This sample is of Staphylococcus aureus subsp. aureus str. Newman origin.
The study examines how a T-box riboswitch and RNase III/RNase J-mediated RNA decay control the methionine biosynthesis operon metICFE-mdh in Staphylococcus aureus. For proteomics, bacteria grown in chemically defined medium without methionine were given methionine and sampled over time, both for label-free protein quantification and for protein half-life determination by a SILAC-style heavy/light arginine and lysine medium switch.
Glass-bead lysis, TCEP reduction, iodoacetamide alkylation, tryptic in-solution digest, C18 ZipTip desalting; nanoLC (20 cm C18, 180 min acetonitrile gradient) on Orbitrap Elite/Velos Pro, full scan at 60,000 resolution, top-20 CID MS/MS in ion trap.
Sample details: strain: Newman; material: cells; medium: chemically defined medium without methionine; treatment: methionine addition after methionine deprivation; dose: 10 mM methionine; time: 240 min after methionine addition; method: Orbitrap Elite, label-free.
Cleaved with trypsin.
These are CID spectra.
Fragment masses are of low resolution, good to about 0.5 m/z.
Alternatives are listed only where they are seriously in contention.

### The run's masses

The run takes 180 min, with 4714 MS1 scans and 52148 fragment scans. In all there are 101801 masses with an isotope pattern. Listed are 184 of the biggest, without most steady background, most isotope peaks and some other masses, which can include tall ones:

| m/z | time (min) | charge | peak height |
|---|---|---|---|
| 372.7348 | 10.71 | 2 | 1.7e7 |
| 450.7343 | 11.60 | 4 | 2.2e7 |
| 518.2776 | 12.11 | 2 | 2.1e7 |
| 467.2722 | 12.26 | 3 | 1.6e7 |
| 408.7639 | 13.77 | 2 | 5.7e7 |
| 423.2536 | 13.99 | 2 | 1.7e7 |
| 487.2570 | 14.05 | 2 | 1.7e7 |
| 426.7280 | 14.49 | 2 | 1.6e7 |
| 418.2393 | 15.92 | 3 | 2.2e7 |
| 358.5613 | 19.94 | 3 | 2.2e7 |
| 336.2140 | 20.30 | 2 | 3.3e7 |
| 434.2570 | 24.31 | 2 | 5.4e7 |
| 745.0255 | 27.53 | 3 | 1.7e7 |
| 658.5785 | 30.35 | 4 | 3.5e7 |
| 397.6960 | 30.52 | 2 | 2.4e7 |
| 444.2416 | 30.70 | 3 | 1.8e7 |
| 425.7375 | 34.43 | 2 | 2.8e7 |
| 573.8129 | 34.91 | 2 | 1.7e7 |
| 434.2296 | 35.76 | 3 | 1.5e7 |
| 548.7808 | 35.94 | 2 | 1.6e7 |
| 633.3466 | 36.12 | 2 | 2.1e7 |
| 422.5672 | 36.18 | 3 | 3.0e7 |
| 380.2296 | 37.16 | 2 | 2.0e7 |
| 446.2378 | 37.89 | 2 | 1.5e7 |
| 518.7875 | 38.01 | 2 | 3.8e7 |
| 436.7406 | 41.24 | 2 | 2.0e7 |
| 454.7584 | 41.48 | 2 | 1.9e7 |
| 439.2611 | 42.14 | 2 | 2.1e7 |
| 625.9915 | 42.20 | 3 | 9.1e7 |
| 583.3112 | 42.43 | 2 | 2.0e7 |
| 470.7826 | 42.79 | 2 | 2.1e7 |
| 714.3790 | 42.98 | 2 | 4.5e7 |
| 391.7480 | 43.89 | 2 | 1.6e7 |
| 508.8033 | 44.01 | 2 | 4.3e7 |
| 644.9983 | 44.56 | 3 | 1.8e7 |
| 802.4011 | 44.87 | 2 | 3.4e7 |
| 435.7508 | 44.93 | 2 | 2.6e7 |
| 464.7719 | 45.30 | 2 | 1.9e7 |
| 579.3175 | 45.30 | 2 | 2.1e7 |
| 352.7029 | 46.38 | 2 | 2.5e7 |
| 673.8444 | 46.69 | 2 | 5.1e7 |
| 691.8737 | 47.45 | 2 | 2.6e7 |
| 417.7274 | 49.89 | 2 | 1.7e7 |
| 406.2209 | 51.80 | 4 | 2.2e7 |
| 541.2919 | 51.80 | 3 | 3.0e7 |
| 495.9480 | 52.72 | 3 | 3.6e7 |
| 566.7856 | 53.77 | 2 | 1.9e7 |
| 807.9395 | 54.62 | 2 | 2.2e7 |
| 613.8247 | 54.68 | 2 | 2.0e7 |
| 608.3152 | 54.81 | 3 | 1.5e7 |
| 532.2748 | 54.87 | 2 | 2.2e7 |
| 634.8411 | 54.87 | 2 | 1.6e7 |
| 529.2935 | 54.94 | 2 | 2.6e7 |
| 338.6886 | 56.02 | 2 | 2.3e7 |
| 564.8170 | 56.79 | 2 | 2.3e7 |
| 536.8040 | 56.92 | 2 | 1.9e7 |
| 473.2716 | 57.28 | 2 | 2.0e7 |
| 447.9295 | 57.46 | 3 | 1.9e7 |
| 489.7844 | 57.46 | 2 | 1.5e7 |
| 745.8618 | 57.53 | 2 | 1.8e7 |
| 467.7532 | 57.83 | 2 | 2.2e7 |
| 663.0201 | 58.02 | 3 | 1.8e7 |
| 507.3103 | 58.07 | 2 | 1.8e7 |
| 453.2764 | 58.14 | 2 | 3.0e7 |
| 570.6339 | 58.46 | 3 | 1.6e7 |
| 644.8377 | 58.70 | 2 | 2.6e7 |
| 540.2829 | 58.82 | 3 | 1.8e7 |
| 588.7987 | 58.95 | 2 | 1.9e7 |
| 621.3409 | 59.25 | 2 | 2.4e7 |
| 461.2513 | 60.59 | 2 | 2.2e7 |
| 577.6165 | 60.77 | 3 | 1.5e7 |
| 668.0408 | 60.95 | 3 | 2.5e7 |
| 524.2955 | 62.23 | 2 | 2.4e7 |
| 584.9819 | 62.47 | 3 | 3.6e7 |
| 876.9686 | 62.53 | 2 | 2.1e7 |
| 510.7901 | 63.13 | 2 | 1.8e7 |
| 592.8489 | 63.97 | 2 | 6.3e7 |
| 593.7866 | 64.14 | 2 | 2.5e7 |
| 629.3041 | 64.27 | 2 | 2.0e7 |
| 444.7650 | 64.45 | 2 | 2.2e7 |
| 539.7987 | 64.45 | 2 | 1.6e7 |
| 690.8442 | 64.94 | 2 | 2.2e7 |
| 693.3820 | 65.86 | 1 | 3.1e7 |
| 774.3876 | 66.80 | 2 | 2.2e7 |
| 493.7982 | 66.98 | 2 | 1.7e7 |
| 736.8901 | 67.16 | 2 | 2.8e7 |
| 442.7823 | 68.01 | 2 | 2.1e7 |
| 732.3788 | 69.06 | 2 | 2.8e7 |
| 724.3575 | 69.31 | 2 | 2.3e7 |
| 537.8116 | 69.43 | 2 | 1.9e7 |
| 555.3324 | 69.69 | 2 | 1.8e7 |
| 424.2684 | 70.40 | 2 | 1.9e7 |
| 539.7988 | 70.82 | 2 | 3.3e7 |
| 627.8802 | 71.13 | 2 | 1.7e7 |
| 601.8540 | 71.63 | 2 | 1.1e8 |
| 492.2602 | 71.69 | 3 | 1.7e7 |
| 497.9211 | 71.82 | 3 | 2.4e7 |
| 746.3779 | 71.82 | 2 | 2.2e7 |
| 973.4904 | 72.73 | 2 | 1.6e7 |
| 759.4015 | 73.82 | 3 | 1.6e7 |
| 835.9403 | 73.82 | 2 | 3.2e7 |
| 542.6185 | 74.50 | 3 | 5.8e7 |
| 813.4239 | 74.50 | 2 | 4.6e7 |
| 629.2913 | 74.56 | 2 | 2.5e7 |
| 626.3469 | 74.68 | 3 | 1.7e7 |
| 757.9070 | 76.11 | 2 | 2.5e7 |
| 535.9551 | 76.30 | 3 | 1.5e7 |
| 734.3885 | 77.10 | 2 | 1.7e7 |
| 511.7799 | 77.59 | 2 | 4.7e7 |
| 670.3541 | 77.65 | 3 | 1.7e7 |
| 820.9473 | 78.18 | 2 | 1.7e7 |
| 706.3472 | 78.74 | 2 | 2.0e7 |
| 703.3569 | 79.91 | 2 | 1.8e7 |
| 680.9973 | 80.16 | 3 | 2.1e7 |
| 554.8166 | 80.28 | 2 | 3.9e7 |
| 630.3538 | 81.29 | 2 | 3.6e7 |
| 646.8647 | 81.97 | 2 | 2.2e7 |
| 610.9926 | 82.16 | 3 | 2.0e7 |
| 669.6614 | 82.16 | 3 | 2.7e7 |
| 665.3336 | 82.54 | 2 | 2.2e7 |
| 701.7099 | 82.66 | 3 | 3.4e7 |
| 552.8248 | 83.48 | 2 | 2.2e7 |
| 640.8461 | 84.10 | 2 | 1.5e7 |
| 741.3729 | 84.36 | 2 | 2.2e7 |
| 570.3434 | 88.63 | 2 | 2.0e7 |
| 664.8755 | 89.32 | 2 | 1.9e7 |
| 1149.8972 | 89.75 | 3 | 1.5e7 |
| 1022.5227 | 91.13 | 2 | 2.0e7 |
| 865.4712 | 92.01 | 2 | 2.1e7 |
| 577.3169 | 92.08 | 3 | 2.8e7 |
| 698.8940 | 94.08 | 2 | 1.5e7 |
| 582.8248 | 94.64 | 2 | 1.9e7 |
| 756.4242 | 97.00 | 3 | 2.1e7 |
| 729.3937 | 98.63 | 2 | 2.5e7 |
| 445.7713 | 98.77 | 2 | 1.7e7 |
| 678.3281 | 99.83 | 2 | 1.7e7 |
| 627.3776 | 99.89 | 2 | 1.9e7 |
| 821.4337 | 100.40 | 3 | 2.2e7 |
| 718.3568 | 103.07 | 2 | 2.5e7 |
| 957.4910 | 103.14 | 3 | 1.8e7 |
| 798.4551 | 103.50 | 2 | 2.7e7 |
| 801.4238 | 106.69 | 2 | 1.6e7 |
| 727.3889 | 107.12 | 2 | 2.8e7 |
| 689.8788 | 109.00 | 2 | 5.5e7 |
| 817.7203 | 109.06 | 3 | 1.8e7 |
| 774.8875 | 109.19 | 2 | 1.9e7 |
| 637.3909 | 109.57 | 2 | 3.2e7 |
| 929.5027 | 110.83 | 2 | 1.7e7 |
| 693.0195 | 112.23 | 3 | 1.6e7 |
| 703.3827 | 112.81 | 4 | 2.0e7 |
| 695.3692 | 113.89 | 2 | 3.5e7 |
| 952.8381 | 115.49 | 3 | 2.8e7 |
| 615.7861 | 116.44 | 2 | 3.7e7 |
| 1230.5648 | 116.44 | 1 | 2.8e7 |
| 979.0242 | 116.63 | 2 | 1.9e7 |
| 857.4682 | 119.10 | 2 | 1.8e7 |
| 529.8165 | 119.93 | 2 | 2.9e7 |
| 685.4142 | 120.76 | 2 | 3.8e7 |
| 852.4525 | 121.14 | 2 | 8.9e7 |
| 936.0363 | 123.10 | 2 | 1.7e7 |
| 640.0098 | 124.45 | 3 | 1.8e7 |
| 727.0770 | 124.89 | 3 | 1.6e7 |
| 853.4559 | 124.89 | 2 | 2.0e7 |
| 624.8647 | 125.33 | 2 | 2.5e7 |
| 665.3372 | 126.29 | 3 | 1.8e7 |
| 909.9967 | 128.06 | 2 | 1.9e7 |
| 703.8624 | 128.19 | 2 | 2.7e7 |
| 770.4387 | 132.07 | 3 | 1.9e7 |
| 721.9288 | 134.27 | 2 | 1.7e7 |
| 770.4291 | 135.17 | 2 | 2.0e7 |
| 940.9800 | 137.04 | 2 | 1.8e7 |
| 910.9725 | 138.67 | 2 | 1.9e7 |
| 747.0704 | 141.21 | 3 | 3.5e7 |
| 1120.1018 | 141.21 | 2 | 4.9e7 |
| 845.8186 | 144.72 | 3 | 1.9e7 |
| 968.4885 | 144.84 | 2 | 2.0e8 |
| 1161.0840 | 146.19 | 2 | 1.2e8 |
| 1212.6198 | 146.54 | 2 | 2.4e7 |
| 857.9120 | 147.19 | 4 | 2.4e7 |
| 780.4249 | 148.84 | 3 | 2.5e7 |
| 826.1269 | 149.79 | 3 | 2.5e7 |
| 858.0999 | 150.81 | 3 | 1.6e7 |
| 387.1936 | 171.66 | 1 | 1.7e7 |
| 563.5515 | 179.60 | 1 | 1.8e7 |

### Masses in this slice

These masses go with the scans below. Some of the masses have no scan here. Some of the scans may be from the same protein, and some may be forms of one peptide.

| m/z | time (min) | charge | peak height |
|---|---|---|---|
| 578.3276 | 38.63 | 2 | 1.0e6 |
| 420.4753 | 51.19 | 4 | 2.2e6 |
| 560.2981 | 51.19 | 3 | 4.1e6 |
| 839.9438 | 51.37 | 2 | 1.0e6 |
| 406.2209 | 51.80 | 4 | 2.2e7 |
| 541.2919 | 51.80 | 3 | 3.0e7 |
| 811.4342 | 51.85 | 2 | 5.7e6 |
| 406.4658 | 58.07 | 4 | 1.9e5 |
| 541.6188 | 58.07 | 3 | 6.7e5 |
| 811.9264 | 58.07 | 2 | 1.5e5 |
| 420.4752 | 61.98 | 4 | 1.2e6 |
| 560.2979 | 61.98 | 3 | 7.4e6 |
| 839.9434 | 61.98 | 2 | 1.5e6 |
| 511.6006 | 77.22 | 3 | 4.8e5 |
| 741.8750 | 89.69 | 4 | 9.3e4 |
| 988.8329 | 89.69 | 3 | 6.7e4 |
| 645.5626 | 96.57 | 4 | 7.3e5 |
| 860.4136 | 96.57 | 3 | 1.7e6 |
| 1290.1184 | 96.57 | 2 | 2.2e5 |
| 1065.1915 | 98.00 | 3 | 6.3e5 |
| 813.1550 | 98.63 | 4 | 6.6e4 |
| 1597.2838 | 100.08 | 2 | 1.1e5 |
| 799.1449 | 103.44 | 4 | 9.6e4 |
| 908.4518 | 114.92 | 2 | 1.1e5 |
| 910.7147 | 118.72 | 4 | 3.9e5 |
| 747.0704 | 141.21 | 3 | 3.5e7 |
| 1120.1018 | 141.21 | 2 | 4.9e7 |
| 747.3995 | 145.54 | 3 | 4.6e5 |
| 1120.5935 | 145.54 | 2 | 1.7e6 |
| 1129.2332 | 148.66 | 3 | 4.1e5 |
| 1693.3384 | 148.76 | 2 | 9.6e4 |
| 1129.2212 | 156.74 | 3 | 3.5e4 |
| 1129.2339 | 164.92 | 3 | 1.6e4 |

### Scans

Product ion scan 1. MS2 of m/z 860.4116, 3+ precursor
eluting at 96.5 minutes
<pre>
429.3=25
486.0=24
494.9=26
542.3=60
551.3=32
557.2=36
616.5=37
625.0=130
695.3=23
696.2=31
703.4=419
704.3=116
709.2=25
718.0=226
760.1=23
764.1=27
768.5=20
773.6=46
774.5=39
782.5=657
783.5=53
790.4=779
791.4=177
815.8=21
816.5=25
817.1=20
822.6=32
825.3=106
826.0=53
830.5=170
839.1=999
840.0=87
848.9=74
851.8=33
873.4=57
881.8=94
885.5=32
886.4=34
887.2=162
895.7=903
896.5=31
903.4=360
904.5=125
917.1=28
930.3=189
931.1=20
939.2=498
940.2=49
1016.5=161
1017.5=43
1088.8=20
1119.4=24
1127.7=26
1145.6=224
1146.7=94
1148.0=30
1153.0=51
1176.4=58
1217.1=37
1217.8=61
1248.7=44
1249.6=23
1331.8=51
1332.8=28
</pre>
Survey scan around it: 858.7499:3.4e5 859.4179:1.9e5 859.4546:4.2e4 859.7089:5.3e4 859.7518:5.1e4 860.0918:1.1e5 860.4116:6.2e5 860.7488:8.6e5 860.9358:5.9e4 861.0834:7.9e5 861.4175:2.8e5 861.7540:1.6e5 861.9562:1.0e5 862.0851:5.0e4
Ions assigned: 703.4 y6; 790.4 y7 +S; 903.4 y8 +L; 1016.5 y9 +L; 1145.6 y10 +E; 551.3 b11++; 1248.7 b12 +F; 625.0 b12++; 718.0 b13++ +W; 782.5 b14++ +E; 839.1 b15++ +L; 895.7 b16++ +L; 939.2 b17++ +S; 1217.1 b22++; 885.5 y8-H2O; 930.3 b17-H2O++; 704.3 y6 isotope; 791.4 y7 isotope; 904.5 y8 isotope; 1017.5 y9 isotope; 1146.7 y10 isotope; 1249.6 b12 isotope
Top candidate: NNGGGHLNHSLFWELLSPNSEEK
Estimated probability: 0.99
Protein: Superoxide dismutase [Mn/Fe] 1 (sodA, P0A0J1)

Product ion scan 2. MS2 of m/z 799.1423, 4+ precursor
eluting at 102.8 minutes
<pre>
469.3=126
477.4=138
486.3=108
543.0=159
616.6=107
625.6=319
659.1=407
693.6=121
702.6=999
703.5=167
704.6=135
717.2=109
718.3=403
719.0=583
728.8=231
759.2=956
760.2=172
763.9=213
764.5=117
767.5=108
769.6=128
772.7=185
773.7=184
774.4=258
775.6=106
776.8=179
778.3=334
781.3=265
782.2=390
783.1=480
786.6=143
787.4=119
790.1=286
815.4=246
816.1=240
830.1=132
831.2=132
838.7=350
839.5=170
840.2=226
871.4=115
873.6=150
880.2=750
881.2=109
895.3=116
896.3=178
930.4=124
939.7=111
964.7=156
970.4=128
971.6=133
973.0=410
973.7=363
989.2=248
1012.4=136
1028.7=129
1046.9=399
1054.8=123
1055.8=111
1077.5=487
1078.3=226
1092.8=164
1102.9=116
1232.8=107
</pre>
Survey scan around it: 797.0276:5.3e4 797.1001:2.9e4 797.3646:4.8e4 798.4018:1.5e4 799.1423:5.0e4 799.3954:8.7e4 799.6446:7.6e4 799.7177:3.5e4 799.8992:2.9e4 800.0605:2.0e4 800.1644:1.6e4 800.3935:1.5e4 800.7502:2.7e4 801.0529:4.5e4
Ions assigned: 702.6 y13++; 759.2 y14++ +L; 815.4 y15++ +L; 880.2 y16++ +E; 973.0 y17++ +W; 1046.9 y18++ +F; 625.6 b12++; 718.3 b13++ +W; 783.1 b14++ +E; 896.3 b16++ +LL; 939.7 b17++ +S; 659.1 y12++ or b18+++; 989.2 b10 or y27+++
Top candidate: NN(deam)GGGHLNHSLFWELLSPNSEEKGTVVEK
Estimated probability: 0.65
Close rivals: NNGGGHLN(deam)HSLFWELLSPNSEEKGTVVEK - 0.10; N(deam)NGGGHLNHSLFWELLSPNSEEKGTVVEK - 0.10; something else - 0.15
Same sequence; the site is what is uncertain.
Protein: Superoxide dismutase [Mn/Fe] 1 (sodA, P0A0J1)

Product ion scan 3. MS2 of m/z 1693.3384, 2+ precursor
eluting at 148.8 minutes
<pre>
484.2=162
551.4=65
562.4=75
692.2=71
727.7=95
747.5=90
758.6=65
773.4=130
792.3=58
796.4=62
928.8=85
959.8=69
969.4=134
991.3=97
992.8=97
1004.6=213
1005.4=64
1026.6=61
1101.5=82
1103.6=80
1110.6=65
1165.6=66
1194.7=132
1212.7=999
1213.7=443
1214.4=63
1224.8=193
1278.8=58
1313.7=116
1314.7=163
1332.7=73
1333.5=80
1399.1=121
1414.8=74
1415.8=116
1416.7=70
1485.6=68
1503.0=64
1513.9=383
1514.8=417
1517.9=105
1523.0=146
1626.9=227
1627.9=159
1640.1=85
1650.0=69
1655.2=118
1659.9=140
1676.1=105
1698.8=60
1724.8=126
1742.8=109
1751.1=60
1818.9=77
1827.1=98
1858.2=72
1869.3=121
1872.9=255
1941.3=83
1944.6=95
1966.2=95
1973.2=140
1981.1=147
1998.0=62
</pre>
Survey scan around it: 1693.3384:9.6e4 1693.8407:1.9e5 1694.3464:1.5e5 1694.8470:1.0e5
Ions assigned: 758.6 y7; 1212.7 y11; 1313.7 y12 +T; 1414.8 y13 +T; 1513.9 y14 +V; 1626.9 y15 +I; 1004.6 b9; 1103.6 b10 +V; 1332.7 b12 +NN(deam); 1517.9 b14 +GQ; 1872.9 b17 +LEI; 1194.7 y11-H2O; 1314.7 b12-H2O; 1742.8 b16-NH3; 1213.7 y11 isotope; 1514.8 y14 isotope; 1627.9 y15 isotope
Top candidate: FGSGWAWLVVNN(deam)GQLEIVTTPNQDNPLTEGK
Estimated probability: 0.70
Close rivals: FGSGWAWLVVN(deam)NGQLEIVTTPNQDNPLTEGK - 0.10; FGSGWAWLVVNNGQ(deam)LEIVTTPNQDNPLTEGK - 0.05; something else - 0.15
Same sequence; the site is what is uncertain.
Protein: Superoxide dismutase [Mn/Fe] 1 (sodA, P0A0J1)

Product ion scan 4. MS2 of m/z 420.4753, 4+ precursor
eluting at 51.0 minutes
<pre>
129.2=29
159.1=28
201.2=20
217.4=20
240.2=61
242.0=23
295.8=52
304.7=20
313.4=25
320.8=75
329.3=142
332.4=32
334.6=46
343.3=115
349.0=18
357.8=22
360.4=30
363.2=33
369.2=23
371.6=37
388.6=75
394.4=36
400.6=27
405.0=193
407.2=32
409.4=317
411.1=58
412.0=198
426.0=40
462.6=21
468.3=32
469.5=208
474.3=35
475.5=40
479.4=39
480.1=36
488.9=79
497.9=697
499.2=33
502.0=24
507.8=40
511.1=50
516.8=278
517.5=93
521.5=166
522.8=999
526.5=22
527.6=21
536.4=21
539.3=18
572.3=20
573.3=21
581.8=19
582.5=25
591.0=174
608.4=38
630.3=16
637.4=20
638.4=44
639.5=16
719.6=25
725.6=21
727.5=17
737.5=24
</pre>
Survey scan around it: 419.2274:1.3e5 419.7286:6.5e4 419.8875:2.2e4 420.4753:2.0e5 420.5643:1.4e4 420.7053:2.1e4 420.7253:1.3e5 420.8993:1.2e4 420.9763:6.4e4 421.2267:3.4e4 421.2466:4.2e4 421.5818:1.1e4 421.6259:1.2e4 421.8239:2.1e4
Ions assigned: 479.4 y3 +FK(cam)K; 608.4 y4 +E; 737.5 y5 +E; 469.5 y7++ +SL; 497.9 y8++ +G; 591.0 y9++ +W; 522.8 y12+++ +KEQ; 516.8 y12-H2O+++; 343.3 b5++ or a3; 159.1 immonium W
Top candidate: IKEQWGSLEEFK(cam)K
Estimated probability: 0.70
Close rivals: something else - 0.30
Protein: Superoxide dismutase [Mn/Fe] 1 (sodA, P0A0J1), if the peptide is right

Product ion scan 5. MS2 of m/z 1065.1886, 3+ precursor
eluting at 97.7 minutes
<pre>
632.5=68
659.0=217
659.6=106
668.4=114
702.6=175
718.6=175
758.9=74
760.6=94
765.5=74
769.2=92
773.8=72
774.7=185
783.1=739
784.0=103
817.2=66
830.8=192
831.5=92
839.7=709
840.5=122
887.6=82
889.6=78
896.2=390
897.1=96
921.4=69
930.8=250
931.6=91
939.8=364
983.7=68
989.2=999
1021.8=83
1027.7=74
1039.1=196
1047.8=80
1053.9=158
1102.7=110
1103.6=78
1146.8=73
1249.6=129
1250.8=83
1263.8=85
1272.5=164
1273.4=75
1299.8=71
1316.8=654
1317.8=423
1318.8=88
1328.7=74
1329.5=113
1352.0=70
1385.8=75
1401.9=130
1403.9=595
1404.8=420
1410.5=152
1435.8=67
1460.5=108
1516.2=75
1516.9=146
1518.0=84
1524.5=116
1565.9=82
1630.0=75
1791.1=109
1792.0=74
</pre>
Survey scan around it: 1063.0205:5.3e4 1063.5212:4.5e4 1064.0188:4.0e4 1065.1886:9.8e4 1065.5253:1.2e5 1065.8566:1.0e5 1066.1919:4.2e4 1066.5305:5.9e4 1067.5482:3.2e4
Ions assigned: 632.5 y6; 760.6 y7 +K; 889.6 y8 +E; 1316.8 y12; 659.0 y12++; 1403.9 y13 +S; 702.6 y13++; 1516.9 y14 +L; 1630.0 y15 +L; 1146.8 y20++; 1272.5 y22++ +NH; 1328.7 y23++ +L; 989.2 y27+++; 765.5 b8; 1102.7 b11 +HSL; 1249.6 b12 +F; 1435.8 b13 +W; 718.6 b13++; 783.1 b14++ +E; 839.7 b15++ +L; 1791.1 b16 +L; 896.2 b16++; 939.8 b17++ +S; 769.2 b21+++; 1410.5 b26++; 1524.5 b28++ +VE; 1299.8 y12-NH3; 1385.8 y13-H2O; 930.8 b17-H2O++; 1352.0 b25-H2O++; 1103.6 b11 isotope; 1250.8 b12 isotope; 1317.8 y12 isotope; 1404.8 y13 isotope; 1518.0 y14 isotope; 1792.0 b16 isotope
Top candidate: NN(deam)GGGHLNHSLFWELLSPNSEEKGTVVEK
Estimated probability: 0.75
Close rivals: NNGGGHLN(deam)HSLFWELLSPNSEEKGTVVEK - 0.15; N(deam)NGGGHLNHSLFWELLSPNSEEKGTVVEK - 0.05
Same sequence; the site is what is uncertain.
Protein: Superoxide dismutase [Mn/Fe] 1 (sodA, P0A0J1)

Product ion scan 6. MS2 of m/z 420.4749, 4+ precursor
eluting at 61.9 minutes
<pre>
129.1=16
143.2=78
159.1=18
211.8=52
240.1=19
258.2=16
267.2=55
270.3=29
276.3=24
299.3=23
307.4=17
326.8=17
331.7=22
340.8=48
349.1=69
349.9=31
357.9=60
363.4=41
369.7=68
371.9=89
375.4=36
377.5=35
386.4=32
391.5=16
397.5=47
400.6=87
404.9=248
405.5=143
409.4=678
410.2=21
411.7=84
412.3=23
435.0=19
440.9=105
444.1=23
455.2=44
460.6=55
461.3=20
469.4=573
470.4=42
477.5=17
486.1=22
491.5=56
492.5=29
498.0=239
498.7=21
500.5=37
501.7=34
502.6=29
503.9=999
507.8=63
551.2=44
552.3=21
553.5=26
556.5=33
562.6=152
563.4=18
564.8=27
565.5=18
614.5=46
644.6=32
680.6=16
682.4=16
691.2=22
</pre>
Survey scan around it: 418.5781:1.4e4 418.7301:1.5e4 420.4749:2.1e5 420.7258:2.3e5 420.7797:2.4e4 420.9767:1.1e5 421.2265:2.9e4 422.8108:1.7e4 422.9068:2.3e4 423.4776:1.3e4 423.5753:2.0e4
Ions assigned: 551.2 y4; 440.9 y7++ +SLE; 469.4 y8++ +G; 562.6 y9++ +W; 503.9 y12+++ +KEQ; 299.3 b2 +(cam)-IK; 371.9 b5++ +EQW; 400.6 b6++ +G; 143.2 a1; 552.3 y4 isotope
Top candidate: (cam)-IKEQWGSLEEFKK
Estimated probability: 0.60
Close rivals: IK(cam)EQWGSLEEFKK - 0.25; something else - 0.15
Same sequence; the site is what is uncertain.
Protein: Superoxide dismutase [Mn/Fe] 1 (sodA, P0A0J1)

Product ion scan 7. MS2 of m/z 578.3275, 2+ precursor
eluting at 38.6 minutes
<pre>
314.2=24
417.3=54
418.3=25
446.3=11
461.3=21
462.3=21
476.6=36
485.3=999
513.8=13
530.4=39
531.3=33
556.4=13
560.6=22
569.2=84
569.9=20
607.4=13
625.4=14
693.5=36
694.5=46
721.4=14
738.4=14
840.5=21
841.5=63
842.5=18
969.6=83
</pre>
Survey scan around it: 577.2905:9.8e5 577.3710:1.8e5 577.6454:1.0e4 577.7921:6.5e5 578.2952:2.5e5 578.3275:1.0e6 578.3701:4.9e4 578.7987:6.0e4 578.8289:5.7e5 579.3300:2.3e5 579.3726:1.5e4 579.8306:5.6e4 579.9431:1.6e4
Ions assigned: no assignments
Top candidate: unidentified

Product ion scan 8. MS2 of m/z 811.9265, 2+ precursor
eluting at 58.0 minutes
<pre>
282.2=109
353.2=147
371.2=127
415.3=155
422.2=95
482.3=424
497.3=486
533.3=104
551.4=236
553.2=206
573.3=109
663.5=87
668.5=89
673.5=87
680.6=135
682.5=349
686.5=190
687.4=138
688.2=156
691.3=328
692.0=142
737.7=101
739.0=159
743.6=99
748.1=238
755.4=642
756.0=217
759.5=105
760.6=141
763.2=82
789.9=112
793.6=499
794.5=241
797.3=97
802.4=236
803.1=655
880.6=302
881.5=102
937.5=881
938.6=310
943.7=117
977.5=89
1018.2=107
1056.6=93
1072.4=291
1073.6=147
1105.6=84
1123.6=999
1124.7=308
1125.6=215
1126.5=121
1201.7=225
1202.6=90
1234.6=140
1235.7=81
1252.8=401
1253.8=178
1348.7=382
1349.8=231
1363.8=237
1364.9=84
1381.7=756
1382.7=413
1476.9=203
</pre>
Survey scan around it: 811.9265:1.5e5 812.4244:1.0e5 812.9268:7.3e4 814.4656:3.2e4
Ions assigned: 551.4 y4; 680.6 y5 +E; 793.6 y6 +L; 880.6 y7 +S; 937.5 y8 +G; 1123.6 y9 +W; 1252.8 y10 +Q(deam); 1381.7 y11 +E; 691.3 y11++; 755.4 y12++ +K; 371.2 b3 +IKE; 686.5 b5 +Q(deam)W; 943.7 b8 +GSL; 1201.7 b10 +EE; 1348.7 b11 +F; 1476.9 b12 +K; 739.0 b12++; 663.5 y5-NH3; 1105.6 y9-H2O; 353.2 b3-H2O; 482.3 b4-H2O; 668.5 b5-H2O; 803.1 precursor-H2O++; 794.5 y6 isotope; 881.5 y7 isotope; 938.6 y8 isotope; 1124.7 y9 isotope; 1202.6 b10 isotope; 1253.8 y10 isotope; 1349.8 b11 isotope; 1382.7 y11 isotope
Top candidate: IKEQ(deam)WGSLEEFKK
Estimated probability: 0.99
Protein: Superoxide dismutase [Mn/Fe] 1 (sodA, P0A0J1)

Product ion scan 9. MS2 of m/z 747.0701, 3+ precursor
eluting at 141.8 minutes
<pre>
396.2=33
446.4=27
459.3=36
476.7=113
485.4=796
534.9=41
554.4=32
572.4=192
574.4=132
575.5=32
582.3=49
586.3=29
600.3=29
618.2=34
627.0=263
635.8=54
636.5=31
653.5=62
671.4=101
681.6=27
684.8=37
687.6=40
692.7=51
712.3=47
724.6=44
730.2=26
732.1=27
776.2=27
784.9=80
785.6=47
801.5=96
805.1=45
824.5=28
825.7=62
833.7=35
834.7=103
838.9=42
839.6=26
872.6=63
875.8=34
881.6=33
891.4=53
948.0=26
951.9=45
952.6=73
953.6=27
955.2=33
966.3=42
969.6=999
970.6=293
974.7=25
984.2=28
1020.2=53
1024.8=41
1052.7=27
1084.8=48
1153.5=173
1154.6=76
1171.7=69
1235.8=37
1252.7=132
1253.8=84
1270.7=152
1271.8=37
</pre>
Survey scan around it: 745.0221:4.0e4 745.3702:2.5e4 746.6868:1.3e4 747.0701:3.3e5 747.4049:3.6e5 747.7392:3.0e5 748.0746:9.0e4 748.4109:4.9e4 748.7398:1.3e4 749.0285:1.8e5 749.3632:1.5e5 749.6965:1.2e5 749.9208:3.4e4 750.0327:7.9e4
Ions assigned: 446.4 y4; 574.4 y5 +Q; 687.6 y6 +I; 801.5 y7 +N; 872.6 y8 +A; 534.9 y10++ +VP; 784.9 y15++; 834.7 y16++ +V; 1020.2 y19++ +EEI; 459.3 b4; 572.4 b5 +I; 671.4 b6 +V; 1171.7 b11; 948.0 b18++; 554.4 b5-H2O; 653.5 b6-H2O; 485.4 y9++ or b9++; 627.0 b12-H2O++ or y12-H2O++; 969.6 y9 or b9; 1252.7 b12-H2O or y12-H2O; 1270.7 y12 or b12; 575.5 y5 isotope
Top candidate: SIEEIVANLDSVPANIQTAVR
Estimated probability: 0.99
Protein: Superoxide dismutase [Mn/Fe] 1 (sodA, P0A0J1)

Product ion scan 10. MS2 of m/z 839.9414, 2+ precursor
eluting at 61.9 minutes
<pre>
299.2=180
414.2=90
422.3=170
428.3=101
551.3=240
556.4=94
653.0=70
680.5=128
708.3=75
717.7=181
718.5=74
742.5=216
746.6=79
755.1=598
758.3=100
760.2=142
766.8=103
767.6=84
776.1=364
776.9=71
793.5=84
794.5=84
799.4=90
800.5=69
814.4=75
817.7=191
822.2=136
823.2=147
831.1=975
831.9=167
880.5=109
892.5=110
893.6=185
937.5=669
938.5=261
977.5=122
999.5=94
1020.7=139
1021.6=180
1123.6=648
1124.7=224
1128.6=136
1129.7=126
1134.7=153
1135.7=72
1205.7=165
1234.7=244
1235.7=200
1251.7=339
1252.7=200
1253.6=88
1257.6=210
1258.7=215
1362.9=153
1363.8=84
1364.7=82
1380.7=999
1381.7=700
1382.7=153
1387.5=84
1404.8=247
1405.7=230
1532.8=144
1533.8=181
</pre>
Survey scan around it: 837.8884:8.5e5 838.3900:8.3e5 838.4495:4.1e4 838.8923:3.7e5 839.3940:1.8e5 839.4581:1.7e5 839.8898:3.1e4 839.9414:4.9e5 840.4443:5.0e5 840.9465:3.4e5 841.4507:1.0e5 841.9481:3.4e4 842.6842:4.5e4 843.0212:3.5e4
Against scan 8, this peptide measures about 56.03 Da heavier. Shared peaks include that scan's y4, y5, y6, y7, y8, y9 and y12++. Moved by the same mass: scan 8's b5 to 742.5, b8 to 999.5, b10 to 1257.6, b11 to 1404.8, b12 to 1532.8.
Ions assigned: 422.3 y3 +FKK; 551.3 y4 +E; 680.5 y5 +E; 793.5 y6 +L; 880.5 y7 +S; 937.5 y8 +G; 1123.6 y9 +W; 1251.7 y10 +Q; 1380.7 y11 +E; 755.1 y12++ +K; 299.2 b2 +(cam)-IK; 428.3 b3 +E; 556.4 b4 +Q; 742.5 b5 +W; 799.4 b6 +G; 999.5 b8 +SL; 1128.6 b9 +E; 1257.6 b10 +E; 1404.8 b11 +F; 1532.8 b12 +K; 831.1 precursor-H2O++; 938.5 y8 isotope; 1124.7 y9 isotope; 1252.7 y10 isotope; 1381.7 y11 isotope; 1405.7 b11 isotope
Top candidate: (cam)-IKEQWGSLEEFKK
Estimated probability: 0.85
Close rivals: something else - 0.15
Protein: Superoxide dismutase [Mn/Fe] 1 (sodA, P0A0J1)

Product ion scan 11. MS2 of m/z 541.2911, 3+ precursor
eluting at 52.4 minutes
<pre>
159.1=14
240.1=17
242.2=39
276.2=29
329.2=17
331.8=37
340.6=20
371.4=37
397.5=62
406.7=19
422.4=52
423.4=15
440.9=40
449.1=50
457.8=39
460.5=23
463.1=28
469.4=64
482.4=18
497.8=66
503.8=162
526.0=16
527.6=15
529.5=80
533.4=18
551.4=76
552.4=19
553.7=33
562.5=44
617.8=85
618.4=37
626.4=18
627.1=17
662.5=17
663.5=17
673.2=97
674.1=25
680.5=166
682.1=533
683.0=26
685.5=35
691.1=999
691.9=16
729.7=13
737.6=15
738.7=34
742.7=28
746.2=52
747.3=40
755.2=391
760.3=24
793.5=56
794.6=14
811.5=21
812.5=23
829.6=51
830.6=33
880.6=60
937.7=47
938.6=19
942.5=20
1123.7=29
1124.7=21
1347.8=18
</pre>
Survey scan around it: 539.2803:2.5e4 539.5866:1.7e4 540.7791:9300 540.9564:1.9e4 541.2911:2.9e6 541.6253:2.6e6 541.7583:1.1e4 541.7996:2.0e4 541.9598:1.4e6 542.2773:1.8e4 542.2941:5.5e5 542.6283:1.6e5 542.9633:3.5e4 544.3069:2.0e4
Relative to scan 10, this peptide measures about 57.02 Da lighter. Shared peaks include scan 10's y3, y4, y5, y6, y7, y8, y9 and y12++. Shifted by that mass: scan 10's b2 to 242.2, b3 to 371.4, b5 to 685.5, b8 to 942.5, b11 to 1347.8.
Ions assigned: 422.4 y3 +FKK; 551.4 y4 +E; 276.2 y4++; 680.5 y5 +E; 793.5 y6 +L; 397.5 y6++; 880.6 y7 +S; 440.9 y7++; 937.7 y8 +G; 469.4 y8++; 1123.7 y9 +W; 562.5 y9++; 691.1 y11++ +EQ; 755.2 y12++ +K; 503.8 y12+++; 242.2 b2 +IK; 371.4 b3 +E; 685.5 b5 +QW; 829.6 b7 +GS; 942.5 b8 +L; 1347.8 b11 +EEF; 738.7 b12++ +K; 460.5 y8-H2O++; 682.1 y11-H2O++; 746.2 y12-H2O++; 811.5 b7-H2O; 812.5 b7-NH3; 617.8 y10-H2O++ or y10-NH3++; 423.4 y3 isotope; 552.4 y4 isotope; 794.6 y6 isotope; 830.6 b7 isotope; 938.6 y8 isotope; 1124.7 y9 isotope
Top candidate: IKEQWGSLEEFKK
Estimated probability: 0.99
Protein: Superoxide dismutase [Mn/Fe] 1 (sodA, P0A0J1)

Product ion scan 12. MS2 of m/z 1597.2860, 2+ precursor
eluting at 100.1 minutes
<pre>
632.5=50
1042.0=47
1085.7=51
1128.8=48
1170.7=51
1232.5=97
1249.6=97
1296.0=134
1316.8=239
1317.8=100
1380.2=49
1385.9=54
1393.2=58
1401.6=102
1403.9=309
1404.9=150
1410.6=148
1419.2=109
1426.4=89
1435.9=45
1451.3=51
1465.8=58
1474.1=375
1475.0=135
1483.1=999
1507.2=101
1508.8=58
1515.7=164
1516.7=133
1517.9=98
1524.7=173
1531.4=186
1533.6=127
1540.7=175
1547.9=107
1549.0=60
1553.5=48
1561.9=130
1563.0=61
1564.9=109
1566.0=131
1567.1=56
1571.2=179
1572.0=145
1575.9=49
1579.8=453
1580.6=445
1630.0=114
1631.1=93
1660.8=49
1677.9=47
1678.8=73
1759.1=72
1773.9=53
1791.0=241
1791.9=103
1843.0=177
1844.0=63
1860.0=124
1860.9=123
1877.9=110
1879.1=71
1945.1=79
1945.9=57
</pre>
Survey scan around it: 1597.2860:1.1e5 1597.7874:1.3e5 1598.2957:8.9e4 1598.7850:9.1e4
Ions assigned: 632.5 y6; 1316.8 y12; 1403.9 y13 +S; 1630.0 y15 +LL; 1759.1 y16 +E; 1945.1 y17 +W; 1483.1 y27++; 1540.7 y28++ +N(deam); 1249.6 b12; 1435.9 b13 +W; 1564.9 b14 +E; 1677.9 b15 +L; 1791.0 b16 +L; 1877.9 b17 +S; 1385.9 y13-H2O; 1474.1 y27-H2O++; 1531.4 y28-H2O++; 1085.7 b11-NH3; 1232.5 b12-NH3; 1547.9 b14-NH3; 1660.8 b15-NH3; 1773.9 b16-NH3; 1860.0 b17-H2O; 1317.8 y12 isotope; 1404.9 y13 isotope; 1549.0 b14-NH3 isotope; 1566.0 b14 isotope; 1631.1 y15 isotope; 1791.9 b16 isotope; 1879.1 b17 isotope; 1945.9 y17 isotope
Top candidate: NN(deam)GGGHLNHSLFWELLSPNSEEKGTVVEK
Estimated probability: 0.50
Close rivals: NNGGGHLN(deam)HSLFWELLSPNSEEKGTVVEK - 0.35; something else - 0.15
Same sequence; the site is what is uncertain.
Protein: Superoxide dismutase [Mn/Fe] 1 (sodA, P0A0J1)

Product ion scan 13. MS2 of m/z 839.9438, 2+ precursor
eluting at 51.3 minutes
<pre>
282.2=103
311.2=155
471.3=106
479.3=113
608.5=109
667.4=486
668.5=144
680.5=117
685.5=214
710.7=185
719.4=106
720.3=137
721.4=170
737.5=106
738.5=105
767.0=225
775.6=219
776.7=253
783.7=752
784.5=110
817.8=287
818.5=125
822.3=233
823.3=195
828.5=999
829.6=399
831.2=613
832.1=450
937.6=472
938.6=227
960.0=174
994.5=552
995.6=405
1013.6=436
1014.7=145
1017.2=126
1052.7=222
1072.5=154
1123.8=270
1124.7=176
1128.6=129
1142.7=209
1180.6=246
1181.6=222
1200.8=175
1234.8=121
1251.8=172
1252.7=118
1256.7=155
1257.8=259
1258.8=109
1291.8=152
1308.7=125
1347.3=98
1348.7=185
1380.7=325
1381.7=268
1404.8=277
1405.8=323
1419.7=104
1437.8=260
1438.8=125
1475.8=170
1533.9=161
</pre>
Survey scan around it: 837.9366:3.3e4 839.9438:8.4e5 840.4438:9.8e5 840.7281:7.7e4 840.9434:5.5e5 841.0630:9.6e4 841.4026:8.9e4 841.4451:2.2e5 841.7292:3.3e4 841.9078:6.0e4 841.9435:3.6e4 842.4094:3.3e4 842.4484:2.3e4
Ions assigned: no assignments
Top candidate: no peptide assigned

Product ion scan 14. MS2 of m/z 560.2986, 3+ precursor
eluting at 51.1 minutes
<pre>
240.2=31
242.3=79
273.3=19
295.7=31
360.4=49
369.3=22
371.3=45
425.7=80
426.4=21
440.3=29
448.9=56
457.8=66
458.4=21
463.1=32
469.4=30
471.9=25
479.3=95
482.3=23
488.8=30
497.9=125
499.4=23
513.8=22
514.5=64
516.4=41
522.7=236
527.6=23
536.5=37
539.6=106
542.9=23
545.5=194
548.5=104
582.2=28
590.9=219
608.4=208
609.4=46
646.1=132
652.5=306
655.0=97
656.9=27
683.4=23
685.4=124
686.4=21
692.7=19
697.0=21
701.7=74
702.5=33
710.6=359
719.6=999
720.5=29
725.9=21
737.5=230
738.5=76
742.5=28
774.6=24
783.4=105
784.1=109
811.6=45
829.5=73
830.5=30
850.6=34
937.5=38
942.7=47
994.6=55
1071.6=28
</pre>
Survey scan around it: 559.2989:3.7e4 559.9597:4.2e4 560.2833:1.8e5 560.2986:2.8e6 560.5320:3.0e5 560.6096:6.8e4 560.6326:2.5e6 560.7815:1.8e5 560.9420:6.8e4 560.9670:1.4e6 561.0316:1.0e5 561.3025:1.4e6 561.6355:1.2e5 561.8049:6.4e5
Ions assigned: 479.3 y3 +FK(cam)K; 240.2 y3++; 608.4 y4 +E; 737.5 y5 +E; 850.6 y6 +L; 425.7 y6++; 937.5 y7 +S; 469.4 y7++; 994.6 y8 +G; 497.9 y8++; 590.9 y9++ +W; 655.0 y10++ +Q; 719.6 y11++ +E; 783.4 y12++ +K; 522.7 y12+++; 242.3 b2 +IK; 371.3 b3 +E; 499.4 b4 +Q; 685.4 b5 +W; 742.5 b6 +G; 829.5 b7 +S; 942.7 b8 +L; 471.9 b8++; 1071.6 b9 +E; 536.5 b9++; 646.1 y10-H2O++; 710.6 y11-H2O++; 482.3 b4-NH3; 609.4 y4 isotope; 686.4 b5 isotope; 738.5 y5 isotope; 830.5 b7 isotope
Top candidate: IKEQWGSLEEFK(cam)K
Estimated probability: 0.50
Close rivals: IKEQWGSLEEFKK(cam) - 0.25; something else - 0.25
Same sequence; the site is what is uncertain.
Protein: Superoxide dismutase [Mn/Fe] 1 (sodA, P0A0J1), if the peptide is right

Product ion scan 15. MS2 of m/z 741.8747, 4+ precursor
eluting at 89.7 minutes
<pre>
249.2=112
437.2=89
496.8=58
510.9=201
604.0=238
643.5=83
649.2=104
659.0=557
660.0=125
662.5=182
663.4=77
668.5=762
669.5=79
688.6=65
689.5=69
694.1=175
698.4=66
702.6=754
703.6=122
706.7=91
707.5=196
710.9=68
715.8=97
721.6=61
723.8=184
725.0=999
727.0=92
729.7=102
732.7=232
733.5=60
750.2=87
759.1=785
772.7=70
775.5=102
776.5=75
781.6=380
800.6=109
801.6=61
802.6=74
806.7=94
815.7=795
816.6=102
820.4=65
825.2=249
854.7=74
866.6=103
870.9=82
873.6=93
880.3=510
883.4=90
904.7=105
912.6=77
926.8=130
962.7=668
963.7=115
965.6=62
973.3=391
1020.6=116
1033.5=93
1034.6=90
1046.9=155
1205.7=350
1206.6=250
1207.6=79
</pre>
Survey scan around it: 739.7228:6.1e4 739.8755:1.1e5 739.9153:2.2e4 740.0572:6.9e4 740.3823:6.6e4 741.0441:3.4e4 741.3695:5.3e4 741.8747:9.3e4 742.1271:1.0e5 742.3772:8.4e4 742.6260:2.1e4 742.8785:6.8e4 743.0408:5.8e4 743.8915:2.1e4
Ions assigned: 659.0 y12++; 702.6 y13++ +S; 759.1 y14++ +L; 815.7 y15++ +L; 880.3 y16++ +E; 973.3 y17++ +W; 649.2 y17+++; 1046.9 y18++ +F; 437.2 b9++; 1020.6 b10 +F; 510.9 b10++; 604.0 b11++ +W; 668.5 b12++ +E; 725.0 b13++ +L; 781.6 b14++ +L; 825.2 b15++ +S; 806.7 y15-H2O++; 873.6 b16++ or b9
Top candidate: GGGHLNHSLFWELLSPNSEEKGTVVEK
Estimated probability: 0.90
Protein: Superoxide dismutase [Mn/Fe] 1 (sodA, P0A0J1)

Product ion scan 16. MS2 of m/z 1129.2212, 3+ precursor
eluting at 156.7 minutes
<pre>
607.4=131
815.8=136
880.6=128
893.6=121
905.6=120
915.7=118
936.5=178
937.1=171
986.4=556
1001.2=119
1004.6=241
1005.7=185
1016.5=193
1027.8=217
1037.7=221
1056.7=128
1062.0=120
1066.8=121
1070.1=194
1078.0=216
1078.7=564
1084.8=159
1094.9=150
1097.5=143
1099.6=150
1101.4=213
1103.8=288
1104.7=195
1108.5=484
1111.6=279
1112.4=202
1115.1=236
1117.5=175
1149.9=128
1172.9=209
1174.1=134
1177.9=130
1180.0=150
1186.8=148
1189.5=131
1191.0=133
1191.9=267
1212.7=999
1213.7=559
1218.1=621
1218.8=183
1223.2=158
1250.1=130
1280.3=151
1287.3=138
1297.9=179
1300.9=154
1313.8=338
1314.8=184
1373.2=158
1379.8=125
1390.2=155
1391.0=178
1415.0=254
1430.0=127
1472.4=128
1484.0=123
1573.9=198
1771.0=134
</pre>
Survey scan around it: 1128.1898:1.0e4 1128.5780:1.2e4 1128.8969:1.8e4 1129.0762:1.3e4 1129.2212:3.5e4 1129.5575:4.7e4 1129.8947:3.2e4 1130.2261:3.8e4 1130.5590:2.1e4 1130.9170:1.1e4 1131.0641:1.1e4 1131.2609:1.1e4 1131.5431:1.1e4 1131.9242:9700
Ions assigned: 1212.7 y11; 1313.8 y12 +T; 1415.0 y13 +T; 1027.8 y19++; 1191.9 y22++ +VNN(deam); 1297.9 y24++ +LV; 1391.0 y25++ +W; 905.6 b8; 1004.6 b9 +V; 1103.8 b10 +V; 880.6 b16++; 937.1 b17++ +I; 986.4 b18++ +V; 1078.7 b20-H2O++; 1005.7 b9 isotope; 1104.7 b10 isotope; 1213.7 y11 isotope
Top candidate: FGSGWAWLVVNN(deam)GQLEIVTTPNQDNPLTEGK
Estimated probability: 0.45
Close rivals: FGSGWAWLVVN(deam)NGQLEIVTTPNQDNPLTEGK - 0.15; something else - 0.40
Same sequence; the site is what is uncertain.
Protein: Superoxide dismutase [Mn/Fe] 1 (sodA, P0A0J1), if the peptide is right

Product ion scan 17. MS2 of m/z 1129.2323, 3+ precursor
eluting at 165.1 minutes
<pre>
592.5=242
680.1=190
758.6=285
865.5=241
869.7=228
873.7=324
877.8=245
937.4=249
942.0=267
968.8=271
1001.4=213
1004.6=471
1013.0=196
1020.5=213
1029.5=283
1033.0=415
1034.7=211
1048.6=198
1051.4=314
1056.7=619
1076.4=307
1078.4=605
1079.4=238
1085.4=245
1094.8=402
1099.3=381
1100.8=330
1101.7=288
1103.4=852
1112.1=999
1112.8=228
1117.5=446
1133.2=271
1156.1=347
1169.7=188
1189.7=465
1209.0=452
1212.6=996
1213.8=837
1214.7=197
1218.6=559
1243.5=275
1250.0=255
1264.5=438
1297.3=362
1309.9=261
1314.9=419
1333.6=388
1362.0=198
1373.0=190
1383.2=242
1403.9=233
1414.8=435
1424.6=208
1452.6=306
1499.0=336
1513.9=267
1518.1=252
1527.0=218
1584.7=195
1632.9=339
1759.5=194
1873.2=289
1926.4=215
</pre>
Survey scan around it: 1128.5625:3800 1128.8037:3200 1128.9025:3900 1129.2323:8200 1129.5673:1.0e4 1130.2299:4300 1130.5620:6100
Ions assigned: 758.6 y7; 873.7 y8 +D; 1212.6 y11 +PNQ; 1414.8 y13 +TT; 1513.9 y14 +V; 1085.4 y20++; 1004.6 b9; 1873.2 b17; 937.4 b17++; 1314.9 b24++; 869.7 y16-H2O++; 1133.2 y21-H2O++; 1213.8 y11 isotope
Top candidate: FGSGWAWLVVNN(deam)GQLEIVTTPNQDNPLTEGK
Estimated probability: 0.40
Close rivals: FGSGWAWLVVN(deam)NGQLEIVTTPNQDNPLTEGK - 0.30; FGSGWAWLVVN(deam)NGQLEIVTTPNQDNPITEGK - 0.10; FGSGWAWLVVNNGQ(deam)LEIVTTPNQDNPLTEGK - 0.05; something else - 0.15
Protein: Superoxide dismutase [Mn/Fe] 1 (sodA, P0A0J1)

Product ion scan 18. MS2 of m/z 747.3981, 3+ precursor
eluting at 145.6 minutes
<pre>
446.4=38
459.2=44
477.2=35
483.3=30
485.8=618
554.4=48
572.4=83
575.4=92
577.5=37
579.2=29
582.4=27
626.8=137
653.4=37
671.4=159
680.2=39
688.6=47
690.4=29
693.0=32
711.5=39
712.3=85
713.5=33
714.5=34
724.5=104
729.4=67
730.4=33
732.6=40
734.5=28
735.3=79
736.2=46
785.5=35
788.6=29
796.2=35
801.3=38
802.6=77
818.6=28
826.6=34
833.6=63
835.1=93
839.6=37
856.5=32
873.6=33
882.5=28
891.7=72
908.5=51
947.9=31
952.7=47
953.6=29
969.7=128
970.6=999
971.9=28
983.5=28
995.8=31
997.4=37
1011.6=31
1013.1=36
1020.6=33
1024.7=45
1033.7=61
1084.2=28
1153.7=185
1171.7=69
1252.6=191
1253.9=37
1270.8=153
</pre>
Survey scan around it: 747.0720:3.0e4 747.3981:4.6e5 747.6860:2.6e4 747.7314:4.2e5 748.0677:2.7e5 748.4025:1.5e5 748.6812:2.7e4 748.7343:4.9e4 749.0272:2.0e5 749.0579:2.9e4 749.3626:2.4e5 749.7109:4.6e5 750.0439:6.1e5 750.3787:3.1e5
Relative to scan 9, this peptide measures about 0.98 Da heavier. The peaks in common include that scan's b5, b6, b11, y4, y16++ and y19++.
Ions assigned: 446.4 y4; 575.4 y5 +Q(deam); 688.6 y6 +I; 802.6 y7 +N; 873.6 y8 +A; 970.6 y9 +P; 693.0 y13++; 835.1 y16++ +VAN; 891.7 y17++ +I; 1020.6 y19++ +EE; 572.4 b5; 671.4 b6 +V; 969.7 b9 +ANL; 1171.7 b11 +DS; 1270.8 b12 +V; 1033.7 b20++; 554.4 b5-H2O; 653.4 b6-H2O; 724.5 b7-H2O; 839.6 b8-NH3; 1153.7 b11-H2O
Top candidate: SIEEIVANLDSVPANIQ(deam)TAVR
Estimated probability: 0.90
Protein: Superoxide dismutase [Mn/Fe] 1 (sodA, P0A0J1)

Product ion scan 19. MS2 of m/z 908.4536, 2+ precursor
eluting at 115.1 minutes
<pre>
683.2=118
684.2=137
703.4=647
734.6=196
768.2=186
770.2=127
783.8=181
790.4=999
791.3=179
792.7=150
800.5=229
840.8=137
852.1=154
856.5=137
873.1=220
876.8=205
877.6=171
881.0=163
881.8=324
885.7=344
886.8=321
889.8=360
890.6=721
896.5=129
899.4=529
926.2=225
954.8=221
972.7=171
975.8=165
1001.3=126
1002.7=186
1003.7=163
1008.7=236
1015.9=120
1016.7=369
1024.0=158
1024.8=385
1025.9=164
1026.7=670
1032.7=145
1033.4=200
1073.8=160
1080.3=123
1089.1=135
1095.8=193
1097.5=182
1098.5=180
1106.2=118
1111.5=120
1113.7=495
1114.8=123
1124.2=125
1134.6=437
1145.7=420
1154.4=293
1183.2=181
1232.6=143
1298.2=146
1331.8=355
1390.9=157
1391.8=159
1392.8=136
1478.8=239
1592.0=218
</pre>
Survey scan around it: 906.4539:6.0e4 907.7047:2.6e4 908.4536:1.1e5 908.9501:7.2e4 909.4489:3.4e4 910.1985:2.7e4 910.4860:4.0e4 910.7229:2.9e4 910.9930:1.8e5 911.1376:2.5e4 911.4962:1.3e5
Against scan 1, the neutral mass is about 763.32 Da lighter. Shared peaks include scan 1's y6, y7, y9 and y10.
Ions assigned: 703.4 y6; 790.4 y7 +S; 1016.7 y9 +LL; 1145.7 y10 +E; 1331.8 y11 +W; 1478.8 y12 +F; 1592.0 y13 +L; 800.5 b6; 1026.7 b8 +LL; 1113.7 b9 +S; 1008.7 b8-H2O; 1095.8 b9-H2O; 899.4 precursor-H2O++; 791.3 y7 isotope; 1114.8 b9 isotope
Top candidate: HSLFWELLSPNSEEK
Estimated probability: 0.75
Close rivals: HSLFWEILSPNSEEK - 0.25
Mass alone cannot separate the I and L versions.
Protein: Superoxide dismutase [Mn/Fe] 1 (sodA, P0A0J1) (or a close relative)

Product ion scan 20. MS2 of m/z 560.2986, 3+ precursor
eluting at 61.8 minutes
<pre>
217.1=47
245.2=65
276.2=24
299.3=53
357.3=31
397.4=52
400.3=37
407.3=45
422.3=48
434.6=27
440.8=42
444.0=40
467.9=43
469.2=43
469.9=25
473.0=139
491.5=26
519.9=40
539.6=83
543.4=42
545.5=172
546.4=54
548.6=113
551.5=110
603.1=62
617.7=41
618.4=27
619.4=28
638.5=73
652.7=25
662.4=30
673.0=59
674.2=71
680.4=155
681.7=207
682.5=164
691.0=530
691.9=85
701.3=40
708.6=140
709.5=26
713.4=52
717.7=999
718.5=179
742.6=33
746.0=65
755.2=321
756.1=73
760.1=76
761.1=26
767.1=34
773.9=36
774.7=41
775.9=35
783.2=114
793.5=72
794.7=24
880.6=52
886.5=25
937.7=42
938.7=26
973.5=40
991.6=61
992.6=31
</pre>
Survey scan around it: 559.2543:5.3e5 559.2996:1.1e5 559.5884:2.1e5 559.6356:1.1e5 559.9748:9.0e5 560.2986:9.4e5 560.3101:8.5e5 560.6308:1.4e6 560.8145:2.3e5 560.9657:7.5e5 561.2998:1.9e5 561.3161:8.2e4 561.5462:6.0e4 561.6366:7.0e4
The same neutral mass as scan 10, in a different charge state and at about the same time. Shared peaks include scan 10's b2, b5, y3, y4, y5, y6, y7 and y12++.
Ions assigned: 422.3 y3 +FKK; 551.5 y4 +E; 680.4 y5 +E; 793.5 y6 +L; 397.4 y6++; 880.6 y7 +S; 440.8 y7++; 691.0 y11++; 755.2 y12++ +K; 299.3 b2 +(cam)-IK; 742.6 b5 +EQW; 886.5 b7 +GS; 444.0 b7++; 767.1 b12++; 662.4 y5-H2O
Top candidate: (cam)-IKEQWGSLEEFKK
Estimated probability: 0.55
Close rivals: IK(cam)EQWGSLEEFKK - 0.20; something else - 0.25
Same sequence; the site is what is uncertain.
Protein: Superoxide dismutase [Mn/Fe] 1 (sodA, P0A0J1), if the peptide is right

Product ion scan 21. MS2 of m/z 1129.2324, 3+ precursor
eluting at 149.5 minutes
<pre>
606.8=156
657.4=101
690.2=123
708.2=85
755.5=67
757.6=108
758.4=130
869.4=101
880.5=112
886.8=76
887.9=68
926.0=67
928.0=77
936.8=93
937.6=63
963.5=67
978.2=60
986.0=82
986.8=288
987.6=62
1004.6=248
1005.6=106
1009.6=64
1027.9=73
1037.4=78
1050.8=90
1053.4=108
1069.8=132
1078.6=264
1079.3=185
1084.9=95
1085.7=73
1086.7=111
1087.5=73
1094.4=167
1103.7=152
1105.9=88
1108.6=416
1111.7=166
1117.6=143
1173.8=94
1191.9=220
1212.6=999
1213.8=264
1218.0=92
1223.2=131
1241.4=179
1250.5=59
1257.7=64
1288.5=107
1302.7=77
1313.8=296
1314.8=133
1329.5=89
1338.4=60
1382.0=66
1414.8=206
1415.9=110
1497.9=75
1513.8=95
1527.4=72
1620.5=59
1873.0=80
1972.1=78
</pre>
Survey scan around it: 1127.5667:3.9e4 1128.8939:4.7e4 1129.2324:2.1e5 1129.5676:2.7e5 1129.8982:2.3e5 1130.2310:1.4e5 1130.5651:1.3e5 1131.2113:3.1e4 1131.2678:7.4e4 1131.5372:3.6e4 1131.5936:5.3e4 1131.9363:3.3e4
Ions assigned: 758.4 y7; 1212.6 y11; 606.8 y11++; 1313.8 y12 +T; 657.4 y12++; 1414.8 y13 +T; 708.2 y13++; 1513.8 y14 +V; 757.6 y14++; 1084.9 y20++; 1191.9 y22++ +VN; 1241.4 y23++ +V; 1004.6 b9; 1103.7 b10 +V; 880.5 b16++; 1873.0 b17 +I; 1972.1 b18 +V; 986.8 b18++; 1037.4 b19++ +T; 1527.4 b28++; 926.0 y17-H2O++; 1085.7 b10-H2O; 928.0 b17-H2O++; 1078.6 b20-H2O++; 1005.6 b9 isotope; 1213.8 y11 isotope; 1415.9 y13 isotope
Top candidate: FGSGWAWLVVNN(deam)GQLEIVTTPNQDNPLTEGK
Estimated probability: 0.70
Close rivals: FGSGWAWLVVNNGQ(deam)LEIVTTPNQDNPLTEGK - 0.10; something else - 0.20
Same sequence; the site is what is uncertain.
Protein: Superoxide dismutase [Mn/Fe] 1 (sodA, P0A0J1), if the peptide is right

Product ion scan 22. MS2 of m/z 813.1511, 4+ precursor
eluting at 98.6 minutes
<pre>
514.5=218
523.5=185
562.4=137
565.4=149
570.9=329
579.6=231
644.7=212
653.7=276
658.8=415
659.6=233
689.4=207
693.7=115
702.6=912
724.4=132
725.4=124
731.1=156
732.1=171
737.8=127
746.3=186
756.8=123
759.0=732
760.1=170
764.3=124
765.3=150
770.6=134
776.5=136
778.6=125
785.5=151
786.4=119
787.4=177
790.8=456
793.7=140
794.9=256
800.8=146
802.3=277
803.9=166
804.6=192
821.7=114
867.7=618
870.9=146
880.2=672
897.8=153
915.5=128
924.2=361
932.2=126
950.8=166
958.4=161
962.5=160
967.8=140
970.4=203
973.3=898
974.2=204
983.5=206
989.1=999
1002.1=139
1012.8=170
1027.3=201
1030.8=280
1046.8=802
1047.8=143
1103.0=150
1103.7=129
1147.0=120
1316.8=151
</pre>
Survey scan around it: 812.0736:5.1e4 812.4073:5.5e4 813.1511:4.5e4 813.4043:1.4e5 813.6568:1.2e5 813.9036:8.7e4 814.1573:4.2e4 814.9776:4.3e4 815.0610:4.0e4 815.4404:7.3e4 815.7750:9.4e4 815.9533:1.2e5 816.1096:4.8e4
Ions assigned: 1316.8 y12; 658.8 y12++; 702.6 y13++ +S; 759.0 y14++ +L; 880.2 y16++ +EL; 973.3 y17++ +W; 1046.8 y18++ +F; 1103.0 y19++ +L; 1147.0 y20++ +S; 989.1 y27+++; 958.4 b9; 523.5 b10++ +S; 867.7 b15++; 924.2 b16++ +L; 967.8 b17++ +S; 689.4 b7-H2O
Top candidate: (cam)-NNGGGHLNHSLFWELLSPNSEEKGTVVEK
Estimated probability: 0.25
Close rivals: NNGGGHLNH(cam)SLFWELLSPNSEEKGTVVEK - 0.20; NNGGGH(cam)LNHSLFWELLSPNSEEKGTVVEK - 0.20; something else - 0.35
Same sequence; the site is what is uncertain.
Protein: Superoxide dismutase [Mn/Fe] 1 (sodA, P0A0J1), if the peptide is right

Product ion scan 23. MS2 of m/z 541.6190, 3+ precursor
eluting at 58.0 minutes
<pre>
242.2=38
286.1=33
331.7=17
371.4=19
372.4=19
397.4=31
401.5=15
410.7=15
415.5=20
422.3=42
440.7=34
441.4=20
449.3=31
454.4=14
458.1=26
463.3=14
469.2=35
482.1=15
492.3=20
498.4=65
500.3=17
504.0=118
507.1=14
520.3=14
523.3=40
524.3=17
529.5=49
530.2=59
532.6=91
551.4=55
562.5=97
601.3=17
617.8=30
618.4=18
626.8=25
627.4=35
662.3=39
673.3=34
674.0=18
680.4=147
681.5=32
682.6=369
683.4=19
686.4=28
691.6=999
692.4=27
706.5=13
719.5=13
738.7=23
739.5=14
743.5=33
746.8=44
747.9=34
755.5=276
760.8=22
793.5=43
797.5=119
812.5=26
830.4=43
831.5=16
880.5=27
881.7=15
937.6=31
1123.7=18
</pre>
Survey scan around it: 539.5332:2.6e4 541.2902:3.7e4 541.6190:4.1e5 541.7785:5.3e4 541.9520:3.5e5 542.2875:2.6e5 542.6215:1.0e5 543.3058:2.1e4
Same neutral mass as scan 8, in a different charge state and at about the same time. Recurring here: scan 8's b5, y4, y5, y6, y7, y8, y11++ and y12++.
Ions assigned: 422.3 y3 +FKK; 551.4 y4 +E; 680.4 y5 +E; 793.5 y6 +L; 397.4 y6++; 880.5 y7 +S; 440.7 y7++; 937.6 y8 +G; 562.5 y9++ +W; 626.8 y10++ +Q(deam); 691.6 y11++ +E; 755.5 y12++ +K; 504.0 y12+++; 242.2 b2 +IK; 686.4 b5 +EQ(deam)W; 743.5 b6 +G; 830.4 b7 +S; 662.3 y5-H2O; 617.8 y10-H2O++; 682.6 y11-H2O++; 812.5 b7-H2O; 681.5 y5 isotope; 831.5 b7 isotope; 881.7 y7 isotope
Top candidate: IKEQ(deam)WGSLEEFKK
Estimated probability: 0.99
Protein: Superoxide dismutase [Mn/Fe] 1 (sodA, P0A0J1)

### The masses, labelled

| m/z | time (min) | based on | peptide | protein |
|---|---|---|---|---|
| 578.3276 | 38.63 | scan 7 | no label | - |
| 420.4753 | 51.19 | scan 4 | IKEQWGSLEEFK(cam)K (uncertain) | sodA, if the peptide is right |
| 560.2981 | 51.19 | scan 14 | IKEQWGSLEEFK(cam)K (only a guess) | sodA, if the peptide is right |
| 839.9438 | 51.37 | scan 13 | no label | - |
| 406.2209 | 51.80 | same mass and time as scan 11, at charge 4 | IKEQWGSLEEFKK | sodA |
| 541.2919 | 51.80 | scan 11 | IKEQWGSLEEFKK | sodA |
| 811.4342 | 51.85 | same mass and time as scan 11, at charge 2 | IKEQWGSLEEFKK | sodA |
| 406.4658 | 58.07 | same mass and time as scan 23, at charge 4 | IKEQ(deam)WGSLEEFKK | sodA |
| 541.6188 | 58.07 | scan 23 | IKEQ(deam)WGSLEEFKK | sodA |
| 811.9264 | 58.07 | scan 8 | IKEQ(deam)WGSLEEFKK | sodA |
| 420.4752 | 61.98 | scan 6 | (cam)-IKEQWGSLEEFKK (site uncertain) | sodA |
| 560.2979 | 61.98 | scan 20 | (cam)-IKEQWGSLEEFKK (uncertain) | sodA, if the peptide is right |
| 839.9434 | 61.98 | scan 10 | (cam)-IKEQWGSLEEFKK | sodA |
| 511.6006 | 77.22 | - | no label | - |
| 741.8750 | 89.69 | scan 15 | GGGHLNHSLFWELLSPNSEEKGTVVEK | sodA |
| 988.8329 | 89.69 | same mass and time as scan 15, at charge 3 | GGGHLNHSLFWELLSPNSEEKGTVVEK | sodA |
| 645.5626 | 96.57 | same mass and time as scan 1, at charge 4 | NNGGGHLNHSLFWELLSPNSEEK | sodA |
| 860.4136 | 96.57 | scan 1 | NNGGGHLNHSLFWELLSPNSEEK | sodA |
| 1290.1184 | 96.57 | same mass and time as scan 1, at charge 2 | NNGGGHLNHSLFWELLSPNSEEK | sodA |
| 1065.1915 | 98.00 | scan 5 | NN(deam)GGGHLNHSLFWELLSPNSEEKGTVVEK (site uncertain) | sodA |
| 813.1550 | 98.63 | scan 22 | (cam)-NNGGGHLNHSLFWELLSPNSEEKGTVVEK (only a guess) | sodA, if the peptide is right |
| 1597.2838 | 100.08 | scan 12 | NN(deam)GGGHLNHSLFWELLSPNSEEKGTVVEK (site uncertain) | sodA |
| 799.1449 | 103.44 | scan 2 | NN(deam)GGGHLNHSLFWELLSPNSEEKGTVVEK (site uncertain) | sodA |
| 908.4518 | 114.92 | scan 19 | HSLFWELLSPNSEEK (I or L uncertain) | sodA (or a close relative) |
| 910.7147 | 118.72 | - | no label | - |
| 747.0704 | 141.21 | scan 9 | SIEEIVANLDSVPANIQTAVR | sodA |
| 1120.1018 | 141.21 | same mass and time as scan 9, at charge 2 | SIEEIVANLDSVPANIQTAVR | sodA |
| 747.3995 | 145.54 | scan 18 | SIEEIVANLDSVPANIQ(deam)TAVR | sodA |
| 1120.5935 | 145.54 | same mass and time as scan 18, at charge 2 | SIEEIVANLDSVPANIQ(deam)TAVR | sodA |
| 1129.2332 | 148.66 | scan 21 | FGSGWAWLVVNN(deam)GQLEIVTTPNQDNPLTEGK (uncertain) | sodA, if the peptide is right |
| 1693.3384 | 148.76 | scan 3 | FGSGWAWLVVNN(deam)GQLEIVTTPNQDNPLTEGK (site uncertain) | sodA |
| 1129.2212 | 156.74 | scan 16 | FGSGWAWLVVNN(deam)GQLEIVTTPNQDNPLTEGK (only a guess) | sodA, if the peptide is right |
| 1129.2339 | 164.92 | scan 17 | FGSGWAWLVVNN(deam)GQLEIVTTPNQDNPLTEGK (site uncertain) | sodA |

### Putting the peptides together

- Scans 1, 2, 3, 5, 6, 8, 9, 10, 11, 12, 15, 17, 18, 19 and 23: 7 peptides of Superoxide dismutase [Mn/Fe] 1 (sodA, P0A0J1). These scans cover residues 52-114 and 124-154 of its 199 residues. 1 of the peptides could also come from a close relative. Scans 4, 14, 16, 20, 21 and 22 may belong here too.